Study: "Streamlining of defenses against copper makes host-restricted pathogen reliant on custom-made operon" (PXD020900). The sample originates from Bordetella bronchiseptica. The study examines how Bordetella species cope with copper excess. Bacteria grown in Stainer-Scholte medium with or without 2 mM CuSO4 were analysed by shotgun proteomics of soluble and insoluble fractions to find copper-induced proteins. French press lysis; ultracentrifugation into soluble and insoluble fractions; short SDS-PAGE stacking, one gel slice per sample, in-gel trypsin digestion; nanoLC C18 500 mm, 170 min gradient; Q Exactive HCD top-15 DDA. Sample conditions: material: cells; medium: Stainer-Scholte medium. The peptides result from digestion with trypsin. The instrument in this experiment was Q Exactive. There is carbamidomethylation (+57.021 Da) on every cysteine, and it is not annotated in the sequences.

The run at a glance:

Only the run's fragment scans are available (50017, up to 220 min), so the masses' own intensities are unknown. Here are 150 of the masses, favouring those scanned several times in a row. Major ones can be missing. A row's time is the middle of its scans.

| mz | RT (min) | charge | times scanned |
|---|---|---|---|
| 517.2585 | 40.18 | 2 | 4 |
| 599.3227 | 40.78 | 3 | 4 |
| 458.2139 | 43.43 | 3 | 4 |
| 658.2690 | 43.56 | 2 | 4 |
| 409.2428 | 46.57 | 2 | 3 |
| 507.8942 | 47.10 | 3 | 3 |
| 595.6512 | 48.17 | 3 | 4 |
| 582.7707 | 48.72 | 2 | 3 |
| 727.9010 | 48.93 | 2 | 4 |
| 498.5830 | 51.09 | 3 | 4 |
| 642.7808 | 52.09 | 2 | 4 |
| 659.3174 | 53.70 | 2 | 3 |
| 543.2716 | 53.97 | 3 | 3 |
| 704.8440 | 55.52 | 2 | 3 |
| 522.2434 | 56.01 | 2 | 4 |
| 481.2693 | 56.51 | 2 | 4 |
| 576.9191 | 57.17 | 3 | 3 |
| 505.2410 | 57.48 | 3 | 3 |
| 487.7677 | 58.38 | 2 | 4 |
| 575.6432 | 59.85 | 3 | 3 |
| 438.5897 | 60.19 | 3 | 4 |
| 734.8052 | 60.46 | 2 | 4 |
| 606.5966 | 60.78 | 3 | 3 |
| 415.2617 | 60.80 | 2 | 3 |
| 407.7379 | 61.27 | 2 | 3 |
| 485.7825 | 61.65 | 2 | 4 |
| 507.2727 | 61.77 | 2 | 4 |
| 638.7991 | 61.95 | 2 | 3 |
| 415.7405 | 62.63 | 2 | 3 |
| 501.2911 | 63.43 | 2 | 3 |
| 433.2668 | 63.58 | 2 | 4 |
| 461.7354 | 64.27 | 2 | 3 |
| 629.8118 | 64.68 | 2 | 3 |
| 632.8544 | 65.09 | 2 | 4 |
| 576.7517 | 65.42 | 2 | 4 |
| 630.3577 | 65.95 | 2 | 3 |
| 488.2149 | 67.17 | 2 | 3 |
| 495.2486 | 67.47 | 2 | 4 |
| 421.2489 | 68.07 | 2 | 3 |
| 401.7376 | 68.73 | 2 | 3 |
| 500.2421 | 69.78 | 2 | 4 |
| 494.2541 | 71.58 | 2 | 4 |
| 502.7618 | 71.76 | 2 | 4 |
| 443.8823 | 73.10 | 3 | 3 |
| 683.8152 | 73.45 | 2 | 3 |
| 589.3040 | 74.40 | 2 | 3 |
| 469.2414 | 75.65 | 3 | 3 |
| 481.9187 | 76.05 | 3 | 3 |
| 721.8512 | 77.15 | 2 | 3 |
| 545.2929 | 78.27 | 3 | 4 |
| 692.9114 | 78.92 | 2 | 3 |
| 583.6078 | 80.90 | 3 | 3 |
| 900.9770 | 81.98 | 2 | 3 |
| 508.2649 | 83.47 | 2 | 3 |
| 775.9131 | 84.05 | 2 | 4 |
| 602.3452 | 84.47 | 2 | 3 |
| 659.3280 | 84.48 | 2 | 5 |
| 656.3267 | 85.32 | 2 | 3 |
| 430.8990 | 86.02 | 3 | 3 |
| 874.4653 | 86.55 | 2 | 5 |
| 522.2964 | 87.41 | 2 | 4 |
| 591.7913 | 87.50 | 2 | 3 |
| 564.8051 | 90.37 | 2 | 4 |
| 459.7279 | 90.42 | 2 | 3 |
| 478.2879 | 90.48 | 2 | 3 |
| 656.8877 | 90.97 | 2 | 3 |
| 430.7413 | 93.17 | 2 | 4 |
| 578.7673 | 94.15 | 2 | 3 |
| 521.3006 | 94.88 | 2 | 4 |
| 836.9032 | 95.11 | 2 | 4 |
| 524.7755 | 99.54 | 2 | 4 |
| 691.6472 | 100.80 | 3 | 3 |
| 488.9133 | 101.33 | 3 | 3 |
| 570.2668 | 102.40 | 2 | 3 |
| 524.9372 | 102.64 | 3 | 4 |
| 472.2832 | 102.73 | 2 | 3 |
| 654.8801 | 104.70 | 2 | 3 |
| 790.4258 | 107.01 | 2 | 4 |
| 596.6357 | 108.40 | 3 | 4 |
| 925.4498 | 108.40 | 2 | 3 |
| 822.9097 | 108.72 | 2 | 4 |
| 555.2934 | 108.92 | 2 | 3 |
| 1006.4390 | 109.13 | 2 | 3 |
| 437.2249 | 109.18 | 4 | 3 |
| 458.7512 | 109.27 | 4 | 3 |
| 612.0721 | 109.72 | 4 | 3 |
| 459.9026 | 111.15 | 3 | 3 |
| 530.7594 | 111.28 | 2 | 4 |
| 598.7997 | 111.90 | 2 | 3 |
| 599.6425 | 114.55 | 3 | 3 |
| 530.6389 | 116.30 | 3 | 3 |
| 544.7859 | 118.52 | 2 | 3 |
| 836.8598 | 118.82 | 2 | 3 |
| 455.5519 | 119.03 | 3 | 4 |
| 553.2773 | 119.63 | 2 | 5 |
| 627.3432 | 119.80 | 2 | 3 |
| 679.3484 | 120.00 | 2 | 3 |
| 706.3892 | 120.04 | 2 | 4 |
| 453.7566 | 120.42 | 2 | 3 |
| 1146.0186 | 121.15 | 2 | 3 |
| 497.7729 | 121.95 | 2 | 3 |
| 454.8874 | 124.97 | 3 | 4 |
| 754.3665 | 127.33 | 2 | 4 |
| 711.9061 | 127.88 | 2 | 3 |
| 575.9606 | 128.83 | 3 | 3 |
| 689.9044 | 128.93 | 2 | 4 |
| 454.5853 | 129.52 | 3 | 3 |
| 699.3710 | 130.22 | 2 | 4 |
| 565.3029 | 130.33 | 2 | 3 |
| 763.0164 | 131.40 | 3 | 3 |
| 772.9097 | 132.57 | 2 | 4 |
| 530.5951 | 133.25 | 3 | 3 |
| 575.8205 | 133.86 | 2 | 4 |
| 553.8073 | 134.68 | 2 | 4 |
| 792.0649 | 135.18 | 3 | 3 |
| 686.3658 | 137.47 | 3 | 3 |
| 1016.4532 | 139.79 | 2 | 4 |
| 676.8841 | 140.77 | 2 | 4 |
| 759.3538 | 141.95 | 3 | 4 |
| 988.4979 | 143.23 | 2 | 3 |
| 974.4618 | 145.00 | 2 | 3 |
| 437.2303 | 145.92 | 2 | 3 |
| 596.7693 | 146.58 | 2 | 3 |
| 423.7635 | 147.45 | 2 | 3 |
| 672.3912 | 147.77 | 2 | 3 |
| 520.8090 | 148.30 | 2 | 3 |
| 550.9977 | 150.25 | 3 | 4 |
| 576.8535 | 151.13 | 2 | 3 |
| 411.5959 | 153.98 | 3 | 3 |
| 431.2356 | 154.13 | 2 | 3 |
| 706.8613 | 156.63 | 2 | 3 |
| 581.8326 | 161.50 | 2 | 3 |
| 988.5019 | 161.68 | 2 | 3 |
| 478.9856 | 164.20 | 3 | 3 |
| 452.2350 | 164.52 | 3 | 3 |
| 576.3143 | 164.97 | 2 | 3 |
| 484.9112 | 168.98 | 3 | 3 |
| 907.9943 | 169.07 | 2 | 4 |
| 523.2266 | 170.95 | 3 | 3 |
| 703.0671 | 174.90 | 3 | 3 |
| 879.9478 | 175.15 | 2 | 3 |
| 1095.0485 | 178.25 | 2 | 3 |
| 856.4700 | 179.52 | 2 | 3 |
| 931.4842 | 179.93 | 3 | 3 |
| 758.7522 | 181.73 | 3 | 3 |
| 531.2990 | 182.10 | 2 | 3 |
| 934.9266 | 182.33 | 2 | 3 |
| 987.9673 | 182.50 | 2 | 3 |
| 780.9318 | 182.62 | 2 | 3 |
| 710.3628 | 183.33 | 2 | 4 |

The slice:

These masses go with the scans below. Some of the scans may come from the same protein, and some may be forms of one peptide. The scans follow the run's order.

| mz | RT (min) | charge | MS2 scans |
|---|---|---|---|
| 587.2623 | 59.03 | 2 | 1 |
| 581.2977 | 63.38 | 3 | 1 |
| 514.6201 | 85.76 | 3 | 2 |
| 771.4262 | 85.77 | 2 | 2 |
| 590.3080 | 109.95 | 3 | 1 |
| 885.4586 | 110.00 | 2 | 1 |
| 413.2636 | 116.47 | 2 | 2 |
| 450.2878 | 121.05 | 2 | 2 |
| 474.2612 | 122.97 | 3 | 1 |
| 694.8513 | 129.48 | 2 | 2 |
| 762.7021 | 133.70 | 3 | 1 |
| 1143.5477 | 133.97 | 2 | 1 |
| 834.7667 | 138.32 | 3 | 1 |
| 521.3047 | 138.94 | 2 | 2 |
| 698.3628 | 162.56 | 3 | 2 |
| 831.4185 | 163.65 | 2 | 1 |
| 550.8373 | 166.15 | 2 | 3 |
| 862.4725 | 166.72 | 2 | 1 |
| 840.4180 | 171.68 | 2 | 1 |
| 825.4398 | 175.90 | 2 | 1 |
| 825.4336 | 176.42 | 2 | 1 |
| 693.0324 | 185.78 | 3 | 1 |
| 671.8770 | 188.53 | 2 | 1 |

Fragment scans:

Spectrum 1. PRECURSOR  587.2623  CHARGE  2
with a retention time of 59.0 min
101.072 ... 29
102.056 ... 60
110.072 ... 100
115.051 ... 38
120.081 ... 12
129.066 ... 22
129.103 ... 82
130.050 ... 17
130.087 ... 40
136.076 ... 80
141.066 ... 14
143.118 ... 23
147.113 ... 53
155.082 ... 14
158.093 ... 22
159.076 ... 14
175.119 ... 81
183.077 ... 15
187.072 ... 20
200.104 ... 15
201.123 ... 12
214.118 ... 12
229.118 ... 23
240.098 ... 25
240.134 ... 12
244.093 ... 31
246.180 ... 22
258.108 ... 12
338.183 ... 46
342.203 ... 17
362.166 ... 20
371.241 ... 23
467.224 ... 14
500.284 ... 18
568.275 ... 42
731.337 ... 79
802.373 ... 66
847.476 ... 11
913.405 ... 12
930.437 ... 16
ID: GGEQAYTEYR - confident
Fragment ions:
101.072 imm. Q
102.056 imm. E
115.051 b2
136.076 imm. Y
158.093 y1-17
159.076 internal GE-28
175.119 y1
187.072 internal GE
200.104 internal QA
240.098 internal EQ-18
244.093 b3
258.108 internal EQ
338.183 y2
467.224 y3
568.275 y4
731.337 y5
802.373 y6
913.405 y7-17
930.437 y7

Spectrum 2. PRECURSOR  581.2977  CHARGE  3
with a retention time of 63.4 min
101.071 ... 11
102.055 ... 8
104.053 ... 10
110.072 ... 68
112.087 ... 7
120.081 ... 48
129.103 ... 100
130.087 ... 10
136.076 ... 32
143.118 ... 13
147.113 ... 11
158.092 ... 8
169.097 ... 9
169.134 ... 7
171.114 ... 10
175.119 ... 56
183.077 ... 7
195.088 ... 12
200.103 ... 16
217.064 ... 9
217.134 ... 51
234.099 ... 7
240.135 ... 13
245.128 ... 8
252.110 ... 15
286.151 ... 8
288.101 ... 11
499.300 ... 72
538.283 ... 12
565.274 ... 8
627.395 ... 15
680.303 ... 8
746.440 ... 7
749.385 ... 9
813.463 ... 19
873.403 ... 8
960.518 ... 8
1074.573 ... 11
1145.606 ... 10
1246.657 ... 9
ID: none found

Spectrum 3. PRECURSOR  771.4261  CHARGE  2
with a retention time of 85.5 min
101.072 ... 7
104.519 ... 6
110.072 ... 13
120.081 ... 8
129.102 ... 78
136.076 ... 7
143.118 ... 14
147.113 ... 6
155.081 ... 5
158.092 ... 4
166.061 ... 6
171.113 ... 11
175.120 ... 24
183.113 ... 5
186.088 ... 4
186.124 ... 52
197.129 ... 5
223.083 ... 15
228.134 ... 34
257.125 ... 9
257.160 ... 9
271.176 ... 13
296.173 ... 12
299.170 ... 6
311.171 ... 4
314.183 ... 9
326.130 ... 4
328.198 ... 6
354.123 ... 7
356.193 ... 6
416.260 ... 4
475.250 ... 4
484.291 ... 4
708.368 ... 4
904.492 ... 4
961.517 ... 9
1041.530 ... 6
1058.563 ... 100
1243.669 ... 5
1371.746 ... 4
ID: AVGAGKPGPVYEQLR - confident
Fragment ions:
101.072 imm. Q
136.076 imm. Y
143.118 a2
155.081 internal PG
158.092 y1-17
171.113 b2
175.120 y1
186.088 internal GAG
186.124 internal GK
197.129 internal PV
228.134 b3
257.160 internal AGK
271.176 y2-17
299.170 b4
311.171 b8-17^2
314.183 internal GAGK
328.198 a5
356.193 b5
416.260 y3
484.291 b6
708.368 y5
904.492 y7
961.517 y8
1041.530 y9-17
1058.563 y9
1243.669 y11
1371.746 y13

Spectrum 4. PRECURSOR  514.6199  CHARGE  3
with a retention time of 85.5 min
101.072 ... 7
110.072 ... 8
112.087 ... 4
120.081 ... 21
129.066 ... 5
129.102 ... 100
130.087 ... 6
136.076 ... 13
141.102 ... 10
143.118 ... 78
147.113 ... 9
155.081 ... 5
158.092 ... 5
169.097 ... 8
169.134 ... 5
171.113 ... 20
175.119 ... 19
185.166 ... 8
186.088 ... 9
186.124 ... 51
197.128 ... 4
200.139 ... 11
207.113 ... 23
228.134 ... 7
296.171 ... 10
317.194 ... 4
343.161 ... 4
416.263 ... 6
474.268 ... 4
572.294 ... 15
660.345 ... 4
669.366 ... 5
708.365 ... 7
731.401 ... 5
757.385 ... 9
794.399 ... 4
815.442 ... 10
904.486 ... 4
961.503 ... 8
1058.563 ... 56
Same neutral mass as scan 3, in a different charge state and at about the same time. Shared peaks include that scan's b2, b3, y1, y3, y5, y7, y8 and y9.
ID: AVGAGKPGPVYEQLR - confident
Fragment ions:
101.072 imm. Q
112.087 imm. R-17
136.076 imm. Y
143.118 a2
158.092 y1-17
171.113 b2
175.119 y1
186.088 internal GAG
200.139 a3
228.134 b3
416.263 y3
708.365 y5
904.486 y7
961.503 y8
1058.563 y9

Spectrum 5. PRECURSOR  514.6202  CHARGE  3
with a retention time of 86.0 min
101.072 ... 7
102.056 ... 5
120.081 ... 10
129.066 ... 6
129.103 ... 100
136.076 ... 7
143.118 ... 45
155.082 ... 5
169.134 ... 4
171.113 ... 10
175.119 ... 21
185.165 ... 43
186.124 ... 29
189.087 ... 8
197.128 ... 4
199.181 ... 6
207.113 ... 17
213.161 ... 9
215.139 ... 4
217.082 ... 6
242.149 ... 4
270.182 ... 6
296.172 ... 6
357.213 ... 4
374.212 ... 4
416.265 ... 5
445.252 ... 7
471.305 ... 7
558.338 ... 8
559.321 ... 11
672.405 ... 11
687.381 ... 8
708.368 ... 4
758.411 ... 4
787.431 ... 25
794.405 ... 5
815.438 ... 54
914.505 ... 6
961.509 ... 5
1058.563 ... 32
Same precursor as scan 4. Shared peaks include scan 4's b2, y1, y3, y5, y8 and y9.
ID: AVGAGKPGPVYEQLR - probable
Fragment ions:
101.072 imm. Q
102.056 imm. E
136.076 imm. Y
143.118 a2
171.113 b2
175.119 y1
416.265 y3
708.368 y5
961.509 y8
1058.563 y9

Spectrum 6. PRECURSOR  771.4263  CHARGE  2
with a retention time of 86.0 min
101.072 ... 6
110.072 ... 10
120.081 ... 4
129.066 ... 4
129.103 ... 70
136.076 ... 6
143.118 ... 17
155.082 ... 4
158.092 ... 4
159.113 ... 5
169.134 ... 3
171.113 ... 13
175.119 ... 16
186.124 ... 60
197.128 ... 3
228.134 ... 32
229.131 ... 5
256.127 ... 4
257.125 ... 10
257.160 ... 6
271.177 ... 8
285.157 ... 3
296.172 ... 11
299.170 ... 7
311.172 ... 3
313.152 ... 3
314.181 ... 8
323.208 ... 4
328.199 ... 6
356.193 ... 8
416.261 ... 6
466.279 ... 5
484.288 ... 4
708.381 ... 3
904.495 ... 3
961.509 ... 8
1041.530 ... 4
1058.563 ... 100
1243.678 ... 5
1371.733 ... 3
The same neutral mass as scan 4, at another charge. Recurring here: scan 4's b2, b3, y1, y3, y7, y8 and y9.
ID: AVGAGKPGPVYEQLR - confident
Fragment ions:
101.072 imm. Q
129.066 internal GA
136.076 imm. Y
143.118 a2
155.082 internal PG
158.092 y1-17
169.134 internal PV-28
171.113 b2
175.119 y1
186.124 internal GK
197.128 internal PV
228.134 b3
257.160 internal AGK
271.177 y2-17
285.157 internal VGAG
299.170 b4
311.172 b8-17^2
314.181 internal GAGK
328.199 a5
356.193 b5
416.261 y3
466.279 b6-18
484.288 b6
904.495 y7
961.509 y8
1041.530 y9-17
1058.563 y9
1243.678 y11
1371.733 y13

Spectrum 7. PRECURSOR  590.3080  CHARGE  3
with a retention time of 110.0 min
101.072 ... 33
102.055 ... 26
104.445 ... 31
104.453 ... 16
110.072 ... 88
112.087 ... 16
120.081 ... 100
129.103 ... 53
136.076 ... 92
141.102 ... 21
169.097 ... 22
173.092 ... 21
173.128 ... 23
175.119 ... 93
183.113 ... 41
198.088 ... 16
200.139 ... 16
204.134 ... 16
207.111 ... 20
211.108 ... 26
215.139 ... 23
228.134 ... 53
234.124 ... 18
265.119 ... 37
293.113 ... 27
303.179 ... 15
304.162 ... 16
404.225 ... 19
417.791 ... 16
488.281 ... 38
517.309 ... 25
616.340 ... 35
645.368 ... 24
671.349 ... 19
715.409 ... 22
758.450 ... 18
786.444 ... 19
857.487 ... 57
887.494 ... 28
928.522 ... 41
ID: LNFSQNHAAAVQAIER - confident
Fragment ions:
101.072 imm. Q
102.055 imm. E
110.072 imm. H
112.087 imm. R-17
120.081 imm. F
175.119 y1
200.139 a2
211.108 b2-17
228.134 b2
304.162 y2
488.281 y4
616.340 y5
715.409 y6
786.444 y7
857.487 y8
928.522 y9
Likely also present: YEELQITAGR [z=2] - b2 293.113, y3 303.179, y4 404.225, y5 517.309, y6 645.368, y7 758.450, y8 887.494

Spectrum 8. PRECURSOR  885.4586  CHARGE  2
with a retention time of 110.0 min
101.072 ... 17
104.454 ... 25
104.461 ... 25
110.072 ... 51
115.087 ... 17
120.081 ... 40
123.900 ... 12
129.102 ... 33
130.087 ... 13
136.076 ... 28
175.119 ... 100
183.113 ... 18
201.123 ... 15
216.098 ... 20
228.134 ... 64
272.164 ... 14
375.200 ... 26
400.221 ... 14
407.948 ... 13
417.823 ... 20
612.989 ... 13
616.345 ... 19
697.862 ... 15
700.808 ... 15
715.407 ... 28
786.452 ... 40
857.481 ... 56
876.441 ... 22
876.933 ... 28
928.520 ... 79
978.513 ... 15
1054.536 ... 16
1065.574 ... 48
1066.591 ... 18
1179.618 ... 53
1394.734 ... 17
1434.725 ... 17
ID: LNFSQNHAAAVQAIER as its M+1 isotope - confident
Fragment ions:
101.072 imm. Q
110.072 imm. H
120.081 imm. F
175.119 y1
216.098 internal SQ
228.134 b2
375.200 b3
400.221 y3-17
616.345 y5
697.862 y13^2
715.407 y6
786.452 y7
857.481 y8
876.441 parent-17^2
928.520 y9
1065.574 y10
1179.618 y11
1394.734 y13

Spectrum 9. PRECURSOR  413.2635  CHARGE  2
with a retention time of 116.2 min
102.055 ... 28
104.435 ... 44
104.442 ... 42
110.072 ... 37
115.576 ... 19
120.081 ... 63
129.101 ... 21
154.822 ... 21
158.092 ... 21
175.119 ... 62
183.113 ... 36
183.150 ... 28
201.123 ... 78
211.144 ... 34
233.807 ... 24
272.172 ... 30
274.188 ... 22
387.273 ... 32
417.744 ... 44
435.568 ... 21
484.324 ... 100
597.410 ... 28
ID: EVLPIVR - confident
Fragment ions:
102.055 a1
158.092 y1-17
175.119 y1
183.150 internal LP-28
201.123 a2
211.144 internal LP
274.188 y2
387.273 y3
484.324 y4
597.410 y5

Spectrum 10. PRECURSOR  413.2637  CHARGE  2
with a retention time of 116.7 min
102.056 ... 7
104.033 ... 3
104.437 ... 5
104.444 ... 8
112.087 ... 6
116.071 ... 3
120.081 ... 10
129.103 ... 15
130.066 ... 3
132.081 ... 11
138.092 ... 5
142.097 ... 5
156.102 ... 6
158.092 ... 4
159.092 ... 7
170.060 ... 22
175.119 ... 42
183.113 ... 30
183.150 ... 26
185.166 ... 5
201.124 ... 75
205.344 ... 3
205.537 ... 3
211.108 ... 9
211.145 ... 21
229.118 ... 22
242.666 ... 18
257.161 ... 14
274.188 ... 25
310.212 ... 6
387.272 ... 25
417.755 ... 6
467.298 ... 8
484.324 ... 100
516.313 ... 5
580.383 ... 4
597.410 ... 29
The same precursor as scan 9. The peaks in common include that scan's y1, y2, y3, y4 and y5.
ID: EVLPIVR - confident
Fragment ions:
102.056 a1
112.087 imm. R-17
158.092 y1-17
175.119 y1
183.150 internal LP-28
201.124 a2
211.108 b2-18
211.145 internal LP
229.118 b2
242.666 y4^2
257.161 y2-17
274.188 y2
310.212 internal VLP
387.272 y3
467.298 y4-17
484.324 y4
580.383 y5-17
597.410 y5

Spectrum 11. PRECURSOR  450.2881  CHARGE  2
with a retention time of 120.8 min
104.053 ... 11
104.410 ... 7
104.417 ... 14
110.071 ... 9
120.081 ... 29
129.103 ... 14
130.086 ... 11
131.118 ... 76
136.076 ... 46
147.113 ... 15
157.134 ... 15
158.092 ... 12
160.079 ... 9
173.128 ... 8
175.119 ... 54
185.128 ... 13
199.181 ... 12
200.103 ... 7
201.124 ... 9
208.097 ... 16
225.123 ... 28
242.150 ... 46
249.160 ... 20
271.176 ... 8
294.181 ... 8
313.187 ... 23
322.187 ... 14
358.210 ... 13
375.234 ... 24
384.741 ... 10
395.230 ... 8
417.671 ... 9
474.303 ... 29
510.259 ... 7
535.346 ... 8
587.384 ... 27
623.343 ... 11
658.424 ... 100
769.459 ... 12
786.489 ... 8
ID: LQAIVSLR - confident
Fragment ions:
157.134 internal AI-28
158.092 y1-17
173.128 internal SL-28
175.119 y1
185.128 internal AI
200.103 internal QA
201.124 internal SL
225.123 b2-17
242.150 b2
271.176 y2-17
313.187 b3
358.210 y3-17
375.234 y3
384.741 y7-18^2
474.303 y4
587.384 y5
658.424 y6
769.459 y7-17
786.489 y7

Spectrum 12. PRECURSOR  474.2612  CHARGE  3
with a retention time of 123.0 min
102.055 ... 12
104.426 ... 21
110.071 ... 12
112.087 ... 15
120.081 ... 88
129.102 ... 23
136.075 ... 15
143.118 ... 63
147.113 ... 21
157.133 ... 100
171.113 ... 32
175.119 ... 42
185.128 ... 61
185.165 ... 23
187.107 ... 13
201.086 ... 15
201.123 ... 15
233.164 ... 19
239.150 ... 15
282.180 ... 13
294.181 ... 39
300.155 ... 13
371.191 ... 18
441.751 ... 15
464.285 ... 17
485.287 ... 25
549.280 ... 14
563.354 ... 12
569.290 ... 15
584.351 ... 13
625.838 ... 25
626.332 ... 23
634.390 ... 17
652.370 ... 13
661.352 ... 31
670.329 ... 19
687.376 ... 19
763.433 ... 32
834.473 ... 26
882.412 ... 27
ID: VAIVRPDYFANR - confident
Fragment ions:
112.087 imm. R-17
120.081 imm. F
136.075 imm. Y
143.118 a2
171.113 b2
175.119 y1
569.290 y9^2
625.838 y10^2
661.352 y11^2
670.329 y5
882.412 y7
Likely also present: LAEAVAVFK [z=2] - y1 147.113, b2 185.128, y2 294.181, y4 464.285, y5 563.354, y6 634.390, y7 763.433, y8 834.473

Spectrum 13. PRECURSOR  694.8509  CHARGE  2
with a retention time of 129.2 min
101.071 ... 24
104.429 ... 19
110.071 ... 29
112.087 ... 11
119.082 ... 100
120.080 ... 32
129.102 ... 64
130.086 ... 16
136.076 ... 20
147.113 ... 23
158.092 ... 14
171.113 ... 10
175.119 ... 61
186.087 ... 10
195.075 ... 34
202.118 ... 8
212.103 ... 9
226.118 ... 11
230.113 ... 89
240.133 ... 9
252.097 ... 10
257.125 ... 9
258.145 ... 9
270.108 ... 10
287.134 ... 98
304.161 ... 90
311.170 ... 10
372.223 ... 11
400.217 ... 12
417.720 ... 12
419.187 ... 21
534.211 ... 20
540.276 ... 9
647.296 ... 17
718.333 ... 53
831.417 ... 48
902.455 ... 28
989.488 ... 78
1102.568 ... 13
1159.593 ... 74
ID: TQGLSAIAIDDER - confident
Fragment ions:
101.071 imm. Q
112.087 imm. R-17
158.092 y1-17
171.113 internal GL
175.119 y1
186.087 internal QG
202.118 a2
212.103 b2-18
230.113 b2
240.133 internal GLS-18
258.145 internal GLS
270.108 b3-17
287.134 b3
304.161 y2
372.223 a4
400.217 b4
419.187 y3
534.211 y4
540.276 b6-18
647.296 y5
718.333 y6
831.417 y7
902.455 y8
989.488 y9
1102.568 y10
1159.593 y11

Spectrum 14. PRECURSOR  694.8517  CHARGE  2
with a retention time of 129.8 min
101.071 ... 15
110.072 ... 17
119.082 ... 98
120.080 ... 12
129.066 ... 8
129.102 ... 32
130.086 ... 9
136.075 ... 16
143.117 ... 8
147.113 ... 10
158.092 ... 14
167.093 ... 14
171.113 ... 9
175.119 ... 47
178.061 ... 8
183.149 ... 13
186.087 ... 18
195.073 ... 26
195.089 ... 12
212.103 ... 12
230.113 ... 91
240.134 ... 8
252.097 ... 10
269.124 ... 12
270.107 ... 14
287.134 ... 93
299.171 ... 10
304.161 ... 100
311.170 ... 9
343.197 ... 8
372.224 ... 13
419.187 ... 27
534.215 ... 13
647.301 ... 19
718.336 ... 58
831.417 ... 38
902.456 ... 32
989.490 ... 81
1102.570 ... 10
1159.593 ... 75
Same precursor as scan 13. Recurring here: that scan's y4, y5, y6, y7, y8, y9, y10 and y11.
ID: TQGLSAIAIDDER - confident
Fragment ions:
101.071 imm. Q
143.117 internal GL-28
158.092 y1-17
171.113 internal GL
175.119 y1
186.087 internal QG
212.103 b2-18
230.113 b2
269.124 b3-18
270.107 b3-17
287.134 b3
299.171 internal QGL
304.161 y2
343.197 internal SAIA
419.187 y3
534.215 y4
647.301 y5
718.336 y6
831.417 y7
902.456 y8
989.490 y9
1102.570 y10
1159.593 y11

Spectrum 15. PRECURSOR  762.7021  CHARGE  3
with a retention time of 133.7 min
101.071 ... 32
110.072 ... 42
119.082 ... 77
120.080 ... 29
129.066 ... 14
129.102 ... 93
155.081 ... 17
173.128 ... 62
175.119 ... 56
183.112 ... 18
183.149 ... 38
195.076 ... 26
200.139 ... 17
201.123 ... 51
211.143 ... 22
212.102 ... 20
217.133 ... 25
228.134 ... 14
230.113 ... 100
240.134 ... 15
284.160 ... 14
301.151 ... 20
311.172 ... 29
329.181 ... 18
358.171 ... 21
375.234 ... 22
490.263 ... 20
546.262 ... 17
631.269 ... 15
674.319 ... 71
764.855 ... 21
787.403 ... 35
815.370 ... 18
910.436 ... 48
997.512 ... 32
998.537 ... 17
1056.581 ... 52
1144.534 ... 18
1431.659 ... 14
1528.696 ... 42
ID: TQAGVTVTPGTEFSPHADDSIR - confident
Fragment ions:
101.071 imm. Q
110.072 imm. H
120.080 imm. F
175.119 y1
212.102 b2-18
228.134 internal AGV
230.113 b2
301.151 b3
329.181 internal AGVT
358.171 b4
375.234 y3
490.263 y4
764.855 y14^2
815.370 y15^2
910.436 y8
1144.534 y10
1431.659 y13
1528.696 y14

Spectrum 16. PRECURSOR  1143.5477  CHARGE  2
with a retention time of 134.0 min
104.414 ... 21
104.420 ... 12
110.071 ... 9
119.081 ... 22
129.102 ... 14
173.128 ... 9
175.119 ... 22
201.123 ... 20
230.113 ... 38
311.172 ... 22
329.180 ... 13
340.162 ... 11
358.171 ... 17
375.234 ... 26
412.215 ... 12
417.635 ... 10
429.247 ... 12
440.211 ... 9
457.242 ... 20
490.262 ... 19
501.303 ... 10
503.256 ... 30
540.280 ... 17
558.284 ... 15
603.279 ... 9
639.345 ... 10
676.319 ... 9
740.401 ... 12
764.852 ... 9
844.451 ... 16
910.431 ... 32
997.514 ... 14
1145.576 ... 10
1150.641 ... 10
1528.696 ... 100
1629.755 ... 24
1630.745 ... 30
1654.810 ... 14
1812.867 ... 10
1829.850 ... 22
The same neutral mass as scan 15, in a different charge state and at about the same time. Recurring here: scan 15's b2, b4, y1, y3, y4, y8, y14 and y14^2.
ID: TQAGVTVTPGTEFSPHADDSIR - confident
Fragment ions:
110.071 imm. H
173.128 internal VT-28
175.119 y1
201.123 internal VT
230.113 b2
329.180 internal AGVT
340.162 b4-18
358.171 b4
375.234 y3
429.247 a5
440.211 b5-17
457.242 b5
490.262 y4
540.280 b6-18
558.284 b6
639.345 b7-18
676.319 y6
740.401 b8-18
764.852 y14^2
910.431 y8
1528.696 y14
1629.755 y15
1630.745 y15+i
1812.867 y17-17
1829.850 y17

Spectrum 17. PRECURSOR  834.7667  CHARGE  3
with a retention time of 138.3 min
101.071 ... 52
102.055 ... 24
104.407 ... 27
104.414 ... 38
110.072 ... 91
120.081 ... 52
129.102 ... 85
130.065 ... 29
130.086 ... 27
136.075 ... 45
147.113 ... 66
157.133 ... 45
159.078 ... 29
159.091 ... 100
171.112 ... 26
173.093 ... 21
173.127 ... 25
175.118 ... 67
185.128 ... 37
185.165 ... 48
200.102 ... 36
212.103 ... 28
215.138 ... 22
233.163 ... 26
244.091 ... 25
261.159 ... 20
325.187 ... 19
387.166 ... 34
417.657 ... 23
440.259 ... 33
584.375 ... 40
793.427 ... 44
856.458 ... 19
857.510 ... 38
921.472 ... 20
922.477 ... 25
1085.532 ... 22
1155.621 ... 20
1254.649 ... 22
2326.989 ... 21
ID: no peptide assigned

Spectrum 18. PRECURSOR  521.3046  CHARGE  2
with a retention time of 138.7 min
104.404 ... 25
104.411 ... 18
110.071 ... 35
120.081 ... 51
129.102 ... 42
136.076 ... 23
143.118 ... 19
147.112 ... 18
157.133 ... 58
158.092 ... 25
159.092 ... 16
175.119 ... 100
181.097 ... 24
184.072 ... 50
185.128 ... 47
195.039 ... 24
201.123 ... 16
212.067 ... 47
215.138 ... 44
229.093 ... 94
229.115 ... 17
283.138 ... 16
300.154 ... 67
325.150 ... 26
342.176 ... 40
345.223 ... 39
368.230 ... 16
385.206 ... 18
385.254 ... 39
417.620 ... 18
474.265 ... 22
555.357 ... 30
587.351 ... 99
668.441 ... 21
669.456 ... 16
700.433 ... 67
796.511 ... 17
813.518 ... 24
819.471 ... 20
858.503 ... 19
ID: NNLILEGIR - confident
Fragment ions:
158.092 y1-17
175.119 y1
212.067 b2-17
229.093 b2
300.154 internal LEG
325.150 b3-17
342.176 b3
345.223 y3
474.265 y4
587.351 y5
700.433 y6
813.518 y7

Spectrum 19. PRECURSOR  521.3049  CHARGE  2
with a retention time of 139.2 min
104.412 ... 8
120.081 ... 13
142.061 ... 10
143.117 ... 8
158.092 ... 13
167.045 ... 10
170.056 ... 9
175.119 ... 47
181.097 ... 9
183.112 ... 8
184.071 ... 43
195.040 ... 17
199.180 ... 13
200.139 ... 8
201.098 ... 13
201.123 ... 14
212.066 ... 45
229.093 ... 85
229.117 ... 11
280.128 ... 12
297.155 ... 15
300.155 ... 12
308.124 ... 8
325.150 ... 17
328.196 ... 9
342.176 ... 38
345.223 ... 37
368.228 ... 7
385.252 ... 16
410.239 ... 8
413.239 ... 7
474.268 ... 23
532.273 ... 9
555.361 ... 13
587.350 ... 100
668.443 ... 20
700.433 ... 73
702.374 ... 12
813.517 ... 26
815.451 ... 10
The same precursor as scan 18. Recurring here: scan 18's b2, b3, y1, y3, y4, y5, y6 and y7.
ID: NNLILEGIR - confident
Fragment ions:
158.092 y1-17
175.119 y1
201.098 a2
212.066 b2-17
229.093 b2
300.155 internal LEG
325.150 b3-17
328.196 y3-17
342.176 b3
345.223 y3
413.239 internal ILEG
474.268 y4
587.350 y5
700.433 y6
813.517 y7

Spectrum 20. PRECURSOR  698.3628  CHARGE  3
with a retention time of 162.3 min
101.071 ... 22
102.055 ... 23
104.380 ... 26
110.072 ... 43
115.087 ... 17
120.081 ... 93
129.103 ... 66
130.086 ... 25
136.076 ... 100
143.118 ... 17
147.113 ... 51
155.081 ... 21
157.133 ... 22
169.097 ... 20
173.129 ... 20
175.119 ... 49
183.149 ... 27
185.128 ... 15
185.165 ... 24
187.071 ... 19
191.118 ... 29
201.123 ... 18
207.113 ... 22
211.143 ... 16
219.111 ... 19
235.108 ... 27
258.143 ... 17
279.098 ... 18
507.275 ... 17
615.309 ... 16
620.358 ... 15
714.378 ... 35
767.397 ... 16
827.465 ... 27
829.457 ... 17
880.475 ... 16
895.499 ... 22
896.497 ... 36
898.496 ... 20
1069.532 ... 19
ID: ISREEVLAADELM[Oxidation]LTSATK - confident
Fragment ions:
102.055 imm. E
129.103 y1-18
130.086 y1-17
147.113 y1
173.129 a2
201.123 b2
507.275 y5
615.309 b5
620.358 y6
714.378 b6
767.397 y7
827.465 b7
880.475 y8
898.496 b8

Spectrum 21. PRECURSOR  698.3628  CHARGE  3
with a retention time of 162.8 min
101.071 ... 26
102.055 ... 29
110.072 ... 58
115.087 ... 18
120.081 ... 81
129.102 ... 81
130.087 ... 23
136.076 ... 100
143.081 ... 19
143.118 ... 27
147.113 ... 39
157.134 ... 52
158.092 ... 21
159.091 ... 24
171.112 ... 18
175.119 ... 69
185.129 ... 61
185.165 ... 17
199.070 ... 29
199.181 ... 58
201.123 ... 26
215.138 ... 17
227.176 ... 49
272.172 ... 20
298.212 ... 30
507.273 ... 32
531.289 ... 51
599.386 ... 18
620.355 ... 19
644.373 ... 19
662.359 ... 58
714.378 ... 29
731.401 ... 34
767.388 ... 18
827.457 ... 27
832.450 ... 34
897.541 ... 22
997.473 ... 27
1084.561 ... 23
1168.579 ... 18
Same precursor as scan 20. The peaks in common include that scan's b2, b6, b7, y1, y5, y6 and y7.
ID: ISREEVLAADELM[Oxidation]LTSATK - probable
Fragment ions:
102.055 imm. E
129.102 y1-18
130.087 y1-17
147.113 y1
201.123 b2
507.273 y5
620.355 y6
714.378 b6
767.388 y7
827.457 b7
1084.561 b10

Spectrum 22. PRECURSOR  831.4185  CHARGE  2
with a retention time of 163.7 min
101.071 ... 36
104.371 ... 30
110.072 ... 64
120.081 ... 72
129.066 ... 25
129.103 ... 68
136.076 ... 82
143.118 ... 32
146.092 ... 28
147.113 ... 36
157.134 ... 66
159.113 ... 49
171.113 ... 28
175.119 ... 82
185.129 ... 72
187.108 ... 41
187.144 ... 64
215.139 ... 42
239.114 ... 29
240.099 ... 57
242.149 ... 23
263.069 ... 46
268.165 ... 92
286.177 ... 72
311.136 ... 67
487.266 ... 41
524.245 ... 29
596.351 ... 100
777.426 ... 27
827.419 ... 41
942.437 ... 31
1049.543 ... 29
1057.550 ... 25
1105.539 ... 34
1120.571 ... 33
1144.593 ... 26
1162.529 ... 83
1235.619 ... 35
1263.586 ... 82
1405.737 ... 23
ID: QQAVDAGVDEVVQFR as its M+1 isotope - possible
Fragment ions:
101.071 a1
120.081 imm. F
175.119 y1
239.114 b2-18
240.099 b2-17
311.136 b3-17
487.266 y8-18^2
524.245 b5-18
777.426 y6

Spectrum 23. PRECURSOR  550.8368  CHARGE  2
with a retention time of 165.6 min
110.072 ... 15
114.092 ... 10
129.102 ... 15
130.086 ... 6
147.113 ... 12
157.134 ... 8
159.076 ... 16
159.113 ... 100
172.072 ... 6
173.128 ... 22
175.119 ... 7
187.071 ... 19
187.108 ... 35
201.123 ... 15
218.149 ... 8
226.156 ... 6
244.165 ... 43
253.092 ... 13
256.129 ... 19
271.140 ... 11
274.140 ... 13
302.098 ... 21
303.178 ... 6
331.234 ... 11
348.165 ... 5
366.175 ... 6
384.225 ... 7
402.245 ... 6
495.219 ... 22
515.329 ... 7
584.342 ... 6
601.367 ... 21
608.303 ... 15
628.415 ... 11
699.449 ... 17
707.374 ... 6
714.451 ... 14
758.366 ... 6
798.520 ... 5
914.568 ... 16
ID: SVSLLGNVLAK - confident
Fragment ions:
129.102 y1-18
130.086 y1-17
147.113 y1
159.113 a2
172.072 internal GN
187.108 b2
201.123 y2-17
218.149 y2
256.129 b3-18
271.140 internal GNV
274.140 b3
331.234 y3
384.225 internal LGNV
584.342 y6-17
601.367 y6
714.451 y7
914.568 y9
Likely also present: HDIEIVAINDLGDPK [z=3] - y2 244.165, b2 253.092, b3 366.175, b4 495.219, b5 608.303, b6 707.374, y7 758.366

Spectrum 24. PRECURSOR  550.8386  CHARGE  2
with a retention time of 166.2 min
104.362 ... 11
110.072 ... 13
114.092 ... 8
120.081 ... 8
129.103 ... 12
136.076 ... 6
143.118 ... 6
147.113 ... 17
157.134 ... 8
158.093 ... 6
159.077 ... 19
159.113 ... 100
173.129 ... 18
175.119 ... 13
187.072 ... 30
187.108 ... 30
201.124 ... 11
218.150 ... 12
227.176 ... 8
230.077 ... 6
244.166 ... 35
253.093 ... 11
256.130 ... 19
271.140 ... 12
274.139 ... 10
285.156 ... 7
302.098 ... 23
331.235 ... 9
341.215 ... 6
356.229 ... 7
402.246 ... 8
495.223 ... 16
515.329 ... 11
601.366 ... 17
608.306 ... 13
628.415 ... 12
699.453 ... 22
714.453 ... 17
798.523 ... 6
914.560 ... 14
The same precursor as scan 23. Recurring here: scan 23's b2, b3, y1, y2, y3, y6, y7 and y9.
ID: SVSLLGNVLAK - confident
Fragment ions:
129.103 y1-18
147.113 y1
159.113 a2
187.108 b2
201.124 y2-17
218.150 y2
227.176 internal LL
256.130 b3-18
271.140 internal GNV
274.139 b3
285.156 internal LGN
331.235 y3
601.366 y6
714.453 y7
914.560 y9

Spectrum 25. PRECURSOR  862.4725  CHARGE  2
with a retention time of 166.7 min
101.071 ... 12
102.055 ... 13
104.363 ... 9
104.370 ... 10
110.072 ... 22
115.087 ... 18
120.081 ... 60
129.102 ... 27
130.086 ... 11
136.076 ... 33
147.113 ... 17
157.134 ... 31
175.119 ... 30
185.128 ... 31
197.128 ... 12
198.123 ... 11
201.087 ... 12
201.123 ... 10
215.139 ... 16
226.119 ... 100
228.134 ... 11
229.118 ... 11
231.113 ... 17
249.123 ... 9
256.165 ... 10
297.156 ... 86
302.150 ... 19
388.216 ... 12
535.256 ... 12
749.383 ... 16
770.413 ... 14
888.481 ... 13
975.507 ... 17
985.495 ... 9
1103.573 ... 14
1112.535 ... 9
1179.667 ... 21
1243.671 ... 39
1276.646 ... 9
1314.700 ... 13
ID: ALPQAPANVITIM[Oxidation]GPSK - probable
Fragment ions:
101.071 imm. Q
129.102 y1-18
130.086 y1-17
147.113 y1
157.134 a2
185.128 b2
297.156 internal PQA
388.216 y4
535.256 y5
749.383 y7
770.413 y15^2
1179.667 y12-64
1243.671 y12
1314.700 y13

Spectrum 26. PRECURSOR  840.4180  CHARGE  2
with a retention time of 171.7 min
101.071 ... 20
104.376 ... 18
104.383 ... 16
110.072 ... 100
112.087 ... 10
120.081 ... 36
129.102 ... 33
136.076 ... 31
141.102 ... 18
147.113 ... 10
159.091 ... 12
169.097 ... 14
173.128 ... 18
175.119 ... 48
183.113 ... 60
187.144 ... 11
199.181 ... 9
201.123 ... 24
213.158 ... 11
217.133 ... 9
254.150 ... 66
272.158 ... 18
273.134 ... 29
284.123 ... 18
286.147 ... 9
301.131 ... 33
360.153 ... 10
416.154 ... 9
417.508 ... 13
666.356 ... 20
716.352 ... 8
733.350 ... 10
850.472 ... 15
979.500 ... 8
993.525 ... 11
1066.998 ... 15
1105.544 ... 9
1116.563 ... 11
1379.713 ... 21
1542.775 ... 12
ID: HYDATVIVDQLYSR - likely
Fragment ions:
101.071 imm. Q
110.072 imm. H
112.087 imm. R-17
136.076 imm. Y
175.119 y1
254.150 internal ATV-18
272.158 internal ATV
273.134 a2
301.131 b2
416.154 b3
666.356 y5
993.525 y8
1379.713 y12
1542.775 y13

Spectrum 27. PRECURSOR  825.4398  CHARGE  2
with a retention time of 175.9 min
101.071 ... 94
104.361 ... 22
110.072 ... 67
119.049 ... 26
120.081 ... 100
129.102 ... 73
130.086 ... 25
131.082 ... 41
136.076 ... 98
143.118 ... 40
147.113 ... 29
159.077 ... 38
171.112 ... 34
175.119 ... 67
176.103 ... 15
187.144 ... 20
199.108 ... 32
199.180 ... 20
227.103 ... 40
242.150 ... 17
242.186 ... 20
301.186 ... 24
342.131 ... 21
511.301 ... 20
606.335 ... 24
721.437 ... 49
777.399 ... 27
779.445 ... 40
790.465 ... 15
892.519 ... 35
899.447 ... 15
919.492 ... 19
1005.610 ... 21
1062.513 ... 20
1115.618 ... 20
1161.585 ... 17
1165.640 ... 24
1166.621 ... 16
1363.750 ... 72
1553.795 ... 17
ID: SAQPTCIIYLQVTR - confident
Fragment ions:
101.071 imm. Q
131.082 a2
136.076 imm. Y
159.077 b2
175.119 y1
779.445 y6
892.519 y7
1005.610 y8
1165.640 y9
1363.750 y11

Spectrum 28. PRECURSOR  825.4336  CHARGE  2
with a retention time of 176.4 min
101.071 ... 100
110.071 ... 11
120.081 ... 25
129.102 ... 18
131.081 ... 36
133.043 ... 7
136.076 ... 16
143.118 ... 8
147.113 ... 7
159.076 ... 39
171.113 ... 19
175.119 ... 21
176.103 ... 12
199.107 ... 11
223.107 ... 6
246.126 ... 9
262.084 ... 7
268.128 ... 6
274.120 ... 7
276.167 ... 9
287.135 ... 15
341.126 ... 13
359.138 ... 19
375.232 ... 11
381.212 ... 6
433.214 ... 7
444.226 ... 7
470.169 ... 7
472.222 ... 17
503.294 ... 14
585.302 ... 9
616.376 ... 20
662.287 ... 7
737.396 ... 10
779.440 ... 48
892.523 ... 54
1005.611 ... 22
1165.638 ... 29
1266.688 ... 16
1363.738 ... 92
The same precursor as scan 27. Recurring here: that scan's b2, y1, y6, y7, y8, y9 and y11.
ID: SAQPTCIIYLQVTR - confident
Fragment ions:
101.071 imm. Q
131.081 a2
133.043 imm. C(cam)
136.076 imm. Y
159.076 b2
171.113 internal PT-28
175.119 y1
199.107 internal PT
246.126 internal CI-28
262.084 internal TC
274.120 internal CI
276.167 y2
287.135 b3
341.126 internal PTC-18
359.138 internal PTC
375.232 y3
472.222 internal PTCI
503.294 y4
585.302 internal PTCII
616.376 y5
737.396 y12-18^2
779.440 y6
892.523 y7
1005.611 y8
1165.638 y9
1266.688 y10
1363.738 y11

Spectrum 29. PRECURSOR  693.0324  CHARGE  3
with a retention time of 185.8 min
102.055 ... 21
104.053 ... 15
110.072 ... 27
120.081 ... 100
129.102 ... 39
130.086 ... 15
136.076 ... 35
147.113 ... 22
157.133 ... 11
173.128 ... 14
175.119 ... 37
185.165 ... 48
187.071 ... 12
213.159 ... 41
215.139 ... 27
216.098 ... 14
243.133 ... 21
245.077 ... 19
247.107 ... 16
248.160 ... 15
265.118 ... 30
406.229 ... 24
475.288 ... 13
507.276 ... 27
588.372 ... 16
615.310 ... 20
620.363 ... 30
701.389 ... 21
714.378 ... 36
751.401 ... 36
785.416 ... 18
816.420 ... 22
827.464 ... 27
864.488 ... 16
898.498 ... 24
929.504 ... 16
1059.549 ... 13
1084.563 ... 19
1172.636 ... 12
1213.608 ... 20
Relative to scan 20, this peptide measures about 15.99 Da lighter. The peaks in common include scan 20's b5, b6, b7, b8, y1, y5 and y6. Shifted by that mass: that scan's y7 to 751.401, y8 to 864.488.
ID: ISREEVLAADELMLTSATK - confident
Fragment ions:
102.055 imm. E
104.053 imm. M
129.102 y1-18
130.086 y1-17
147.113 y1
173.128 a2
248.160 y2
406.229 y4
507.276 y5
615.310 b5
620.363 y6
714.378 b6
751.401 y7
827.464 b7
864.488 y8
898.498 b8
1084.563 b10
1213.608 b11

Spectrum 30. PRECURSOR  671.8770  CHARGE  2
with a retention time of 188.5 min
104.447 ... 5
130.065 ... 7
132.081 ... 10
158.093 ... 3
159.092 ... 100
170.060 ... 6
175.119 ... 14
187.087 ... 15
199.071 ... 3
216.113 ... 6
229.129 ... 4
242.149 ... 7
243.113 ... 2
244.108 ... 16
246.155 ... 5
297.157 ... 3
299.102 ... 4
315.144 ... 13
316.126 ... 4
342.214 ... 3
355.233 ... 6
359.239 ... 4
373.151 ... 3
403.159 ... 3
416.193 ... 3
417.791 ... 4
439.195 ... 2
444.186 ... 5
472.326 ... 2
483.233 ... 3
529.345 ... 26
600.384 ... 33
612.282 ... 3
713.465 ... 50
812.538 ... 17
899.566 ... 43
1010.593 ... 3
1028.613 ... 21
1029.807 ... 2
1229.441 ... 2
ID: AGWESVIAGLIAR - confident
Fragment ions:
158.093 y1-17
159.092 imm. W
175.119 y1
216.113 internal GW-28
229.129 y2-17
242.149 internal IAG
244.108 internal GW
246.155 y2
315.144 b3
342.214 y3-17
355.233 internal IAGL
359.239 y3
373.151 internal GWE
403.159 internal WES
416.193 a4
444.186 b4
472.326 y4
529.345 y5
600.384 y6
612.282 b6-18
713.465 y7
812.538 y8
899.566 y9
1010.593 y10-18
1028.613 y10

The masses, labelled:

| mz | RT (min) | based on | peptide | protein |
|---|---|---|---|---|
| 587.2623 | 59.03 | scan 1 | GGEQAYTEYR | Amino acid aminotransferase (A0A0H3LXY5) |
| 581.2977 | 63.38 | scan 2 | unknown | - |
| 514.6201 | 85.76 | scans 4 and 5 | AVGAGKPGPVYEQLR | Probable class IV aminotransferase (A0A0H3LNS1) |
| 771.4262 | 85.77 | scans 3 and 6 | AVGAGKPGPVYEQLR | Probable class IV aminotransferase (A0A0H3LNS1) |
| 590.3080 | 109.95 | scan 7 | LNFSQNHAAAVQAIER | Amino acid aminotransferase (A0A0H3LXY5) |
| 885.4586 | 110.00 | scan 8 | LNFSQNHAAAVQAIER as its M+1 isotope | Amino acid aminotransferase (A0A0H3LXY5) |
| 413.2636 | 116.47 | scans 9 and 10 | EVLPIVR | Probable class IV aminotransferase (A0A0H3LNS1) |
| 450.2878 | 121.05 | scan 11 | LQAIVSLR | Amino acid aminotransferase (A0A0H3LXY5) |
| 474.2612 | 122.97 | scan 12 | VAIVRPDYFANR | Amino acid aminotransferase (A0A0H3LXY5) |
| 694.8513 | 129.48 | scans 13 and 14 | TQGLSAIAIDDER | Probable class IV aminotransferase (A0A0H3LNS1) |
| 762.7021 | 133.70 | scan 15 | TQAGVTVTPGTEFSPHADDSIR | Amino acid aminotransferase (A0A0H3LXY5) |
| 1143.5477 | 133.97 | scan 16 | TQAGVTVTPGTEFSPHADDSIR | Amino acid aminotransferase (A0A0H3LXY5) |
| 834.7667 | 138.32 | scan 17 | unknown | - |
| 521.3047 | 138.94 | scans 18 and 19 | NNLILEGIR | Probable class IV aminotransferase (A0A0H3LNS1) |
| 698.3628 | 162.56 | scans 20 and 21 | ISREEVLAADELM[Oxidation]LTSATK | Probable class IV aminotransferase (A0A0H3LNS1) |
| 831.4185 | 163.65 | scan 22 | QQAVDAGVDEVVQFR as its M+1 isotope (uncertain) | Probable class IV aminotransferase (A0A0H3LNS1), if the peptide is right |
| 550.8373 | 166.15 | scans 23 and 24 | SVSLLGNVLAK | Probable class IV aminotransferase (A0A0H3LNS1) |
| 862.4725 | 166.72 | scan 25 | ALPQAPANVITIM[Oxidation]GPSK | Amino acid aminotransferase (A0A0H3LXY5) |
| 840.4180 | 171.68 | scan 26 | HYDATVIVDQLYSR (uncertain) | Amino acid aminotransferase (A0A0H3LXY5), if the peptide is right |
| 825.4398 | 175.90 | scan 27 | SAQPTCIIYLQVTR | Probable class IV aminotransferase (A0A0H3LNS1) |
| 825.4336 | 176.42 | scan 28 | SAQPTCIIYLQVTR | Probable class IV aminotransferase (A0A0H3LNS1) |
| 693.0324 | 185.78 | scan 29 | ISREEVLAADELMLTSATK | Probable class IV aminotransferase (A0A0H3LNS1) |
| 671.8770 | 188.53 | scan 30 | AGWESVIAGLIAR | Probable class IV aminotransferase (A0A0H3LNS1) |

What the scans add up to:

- Scans 1, 7, 8, 11, 12, 15, 16 and 25: 6 peptides of Amino acid aminotransferase (BB1528, A0A0H3LXY5). These scans cover residues 71-80, 131-142, 237-253, 278-285 and 360-397 of its 407 residues. Scan 26 may belong here too.
- Scans 3, 4, 5, 6, 9, 10, 13, 14, 18, 19, 20, 21, 23, 24, 27, 28, 29 and 30: 8 peptides of Probable class IV aminotransferase (BB0169, A0A0H3LNS1). These scans cover residues 101-127, 161-173, 181-191, 232-240, 260-285 and 290-304 of its 314 residues. Scan 22 may belong here too.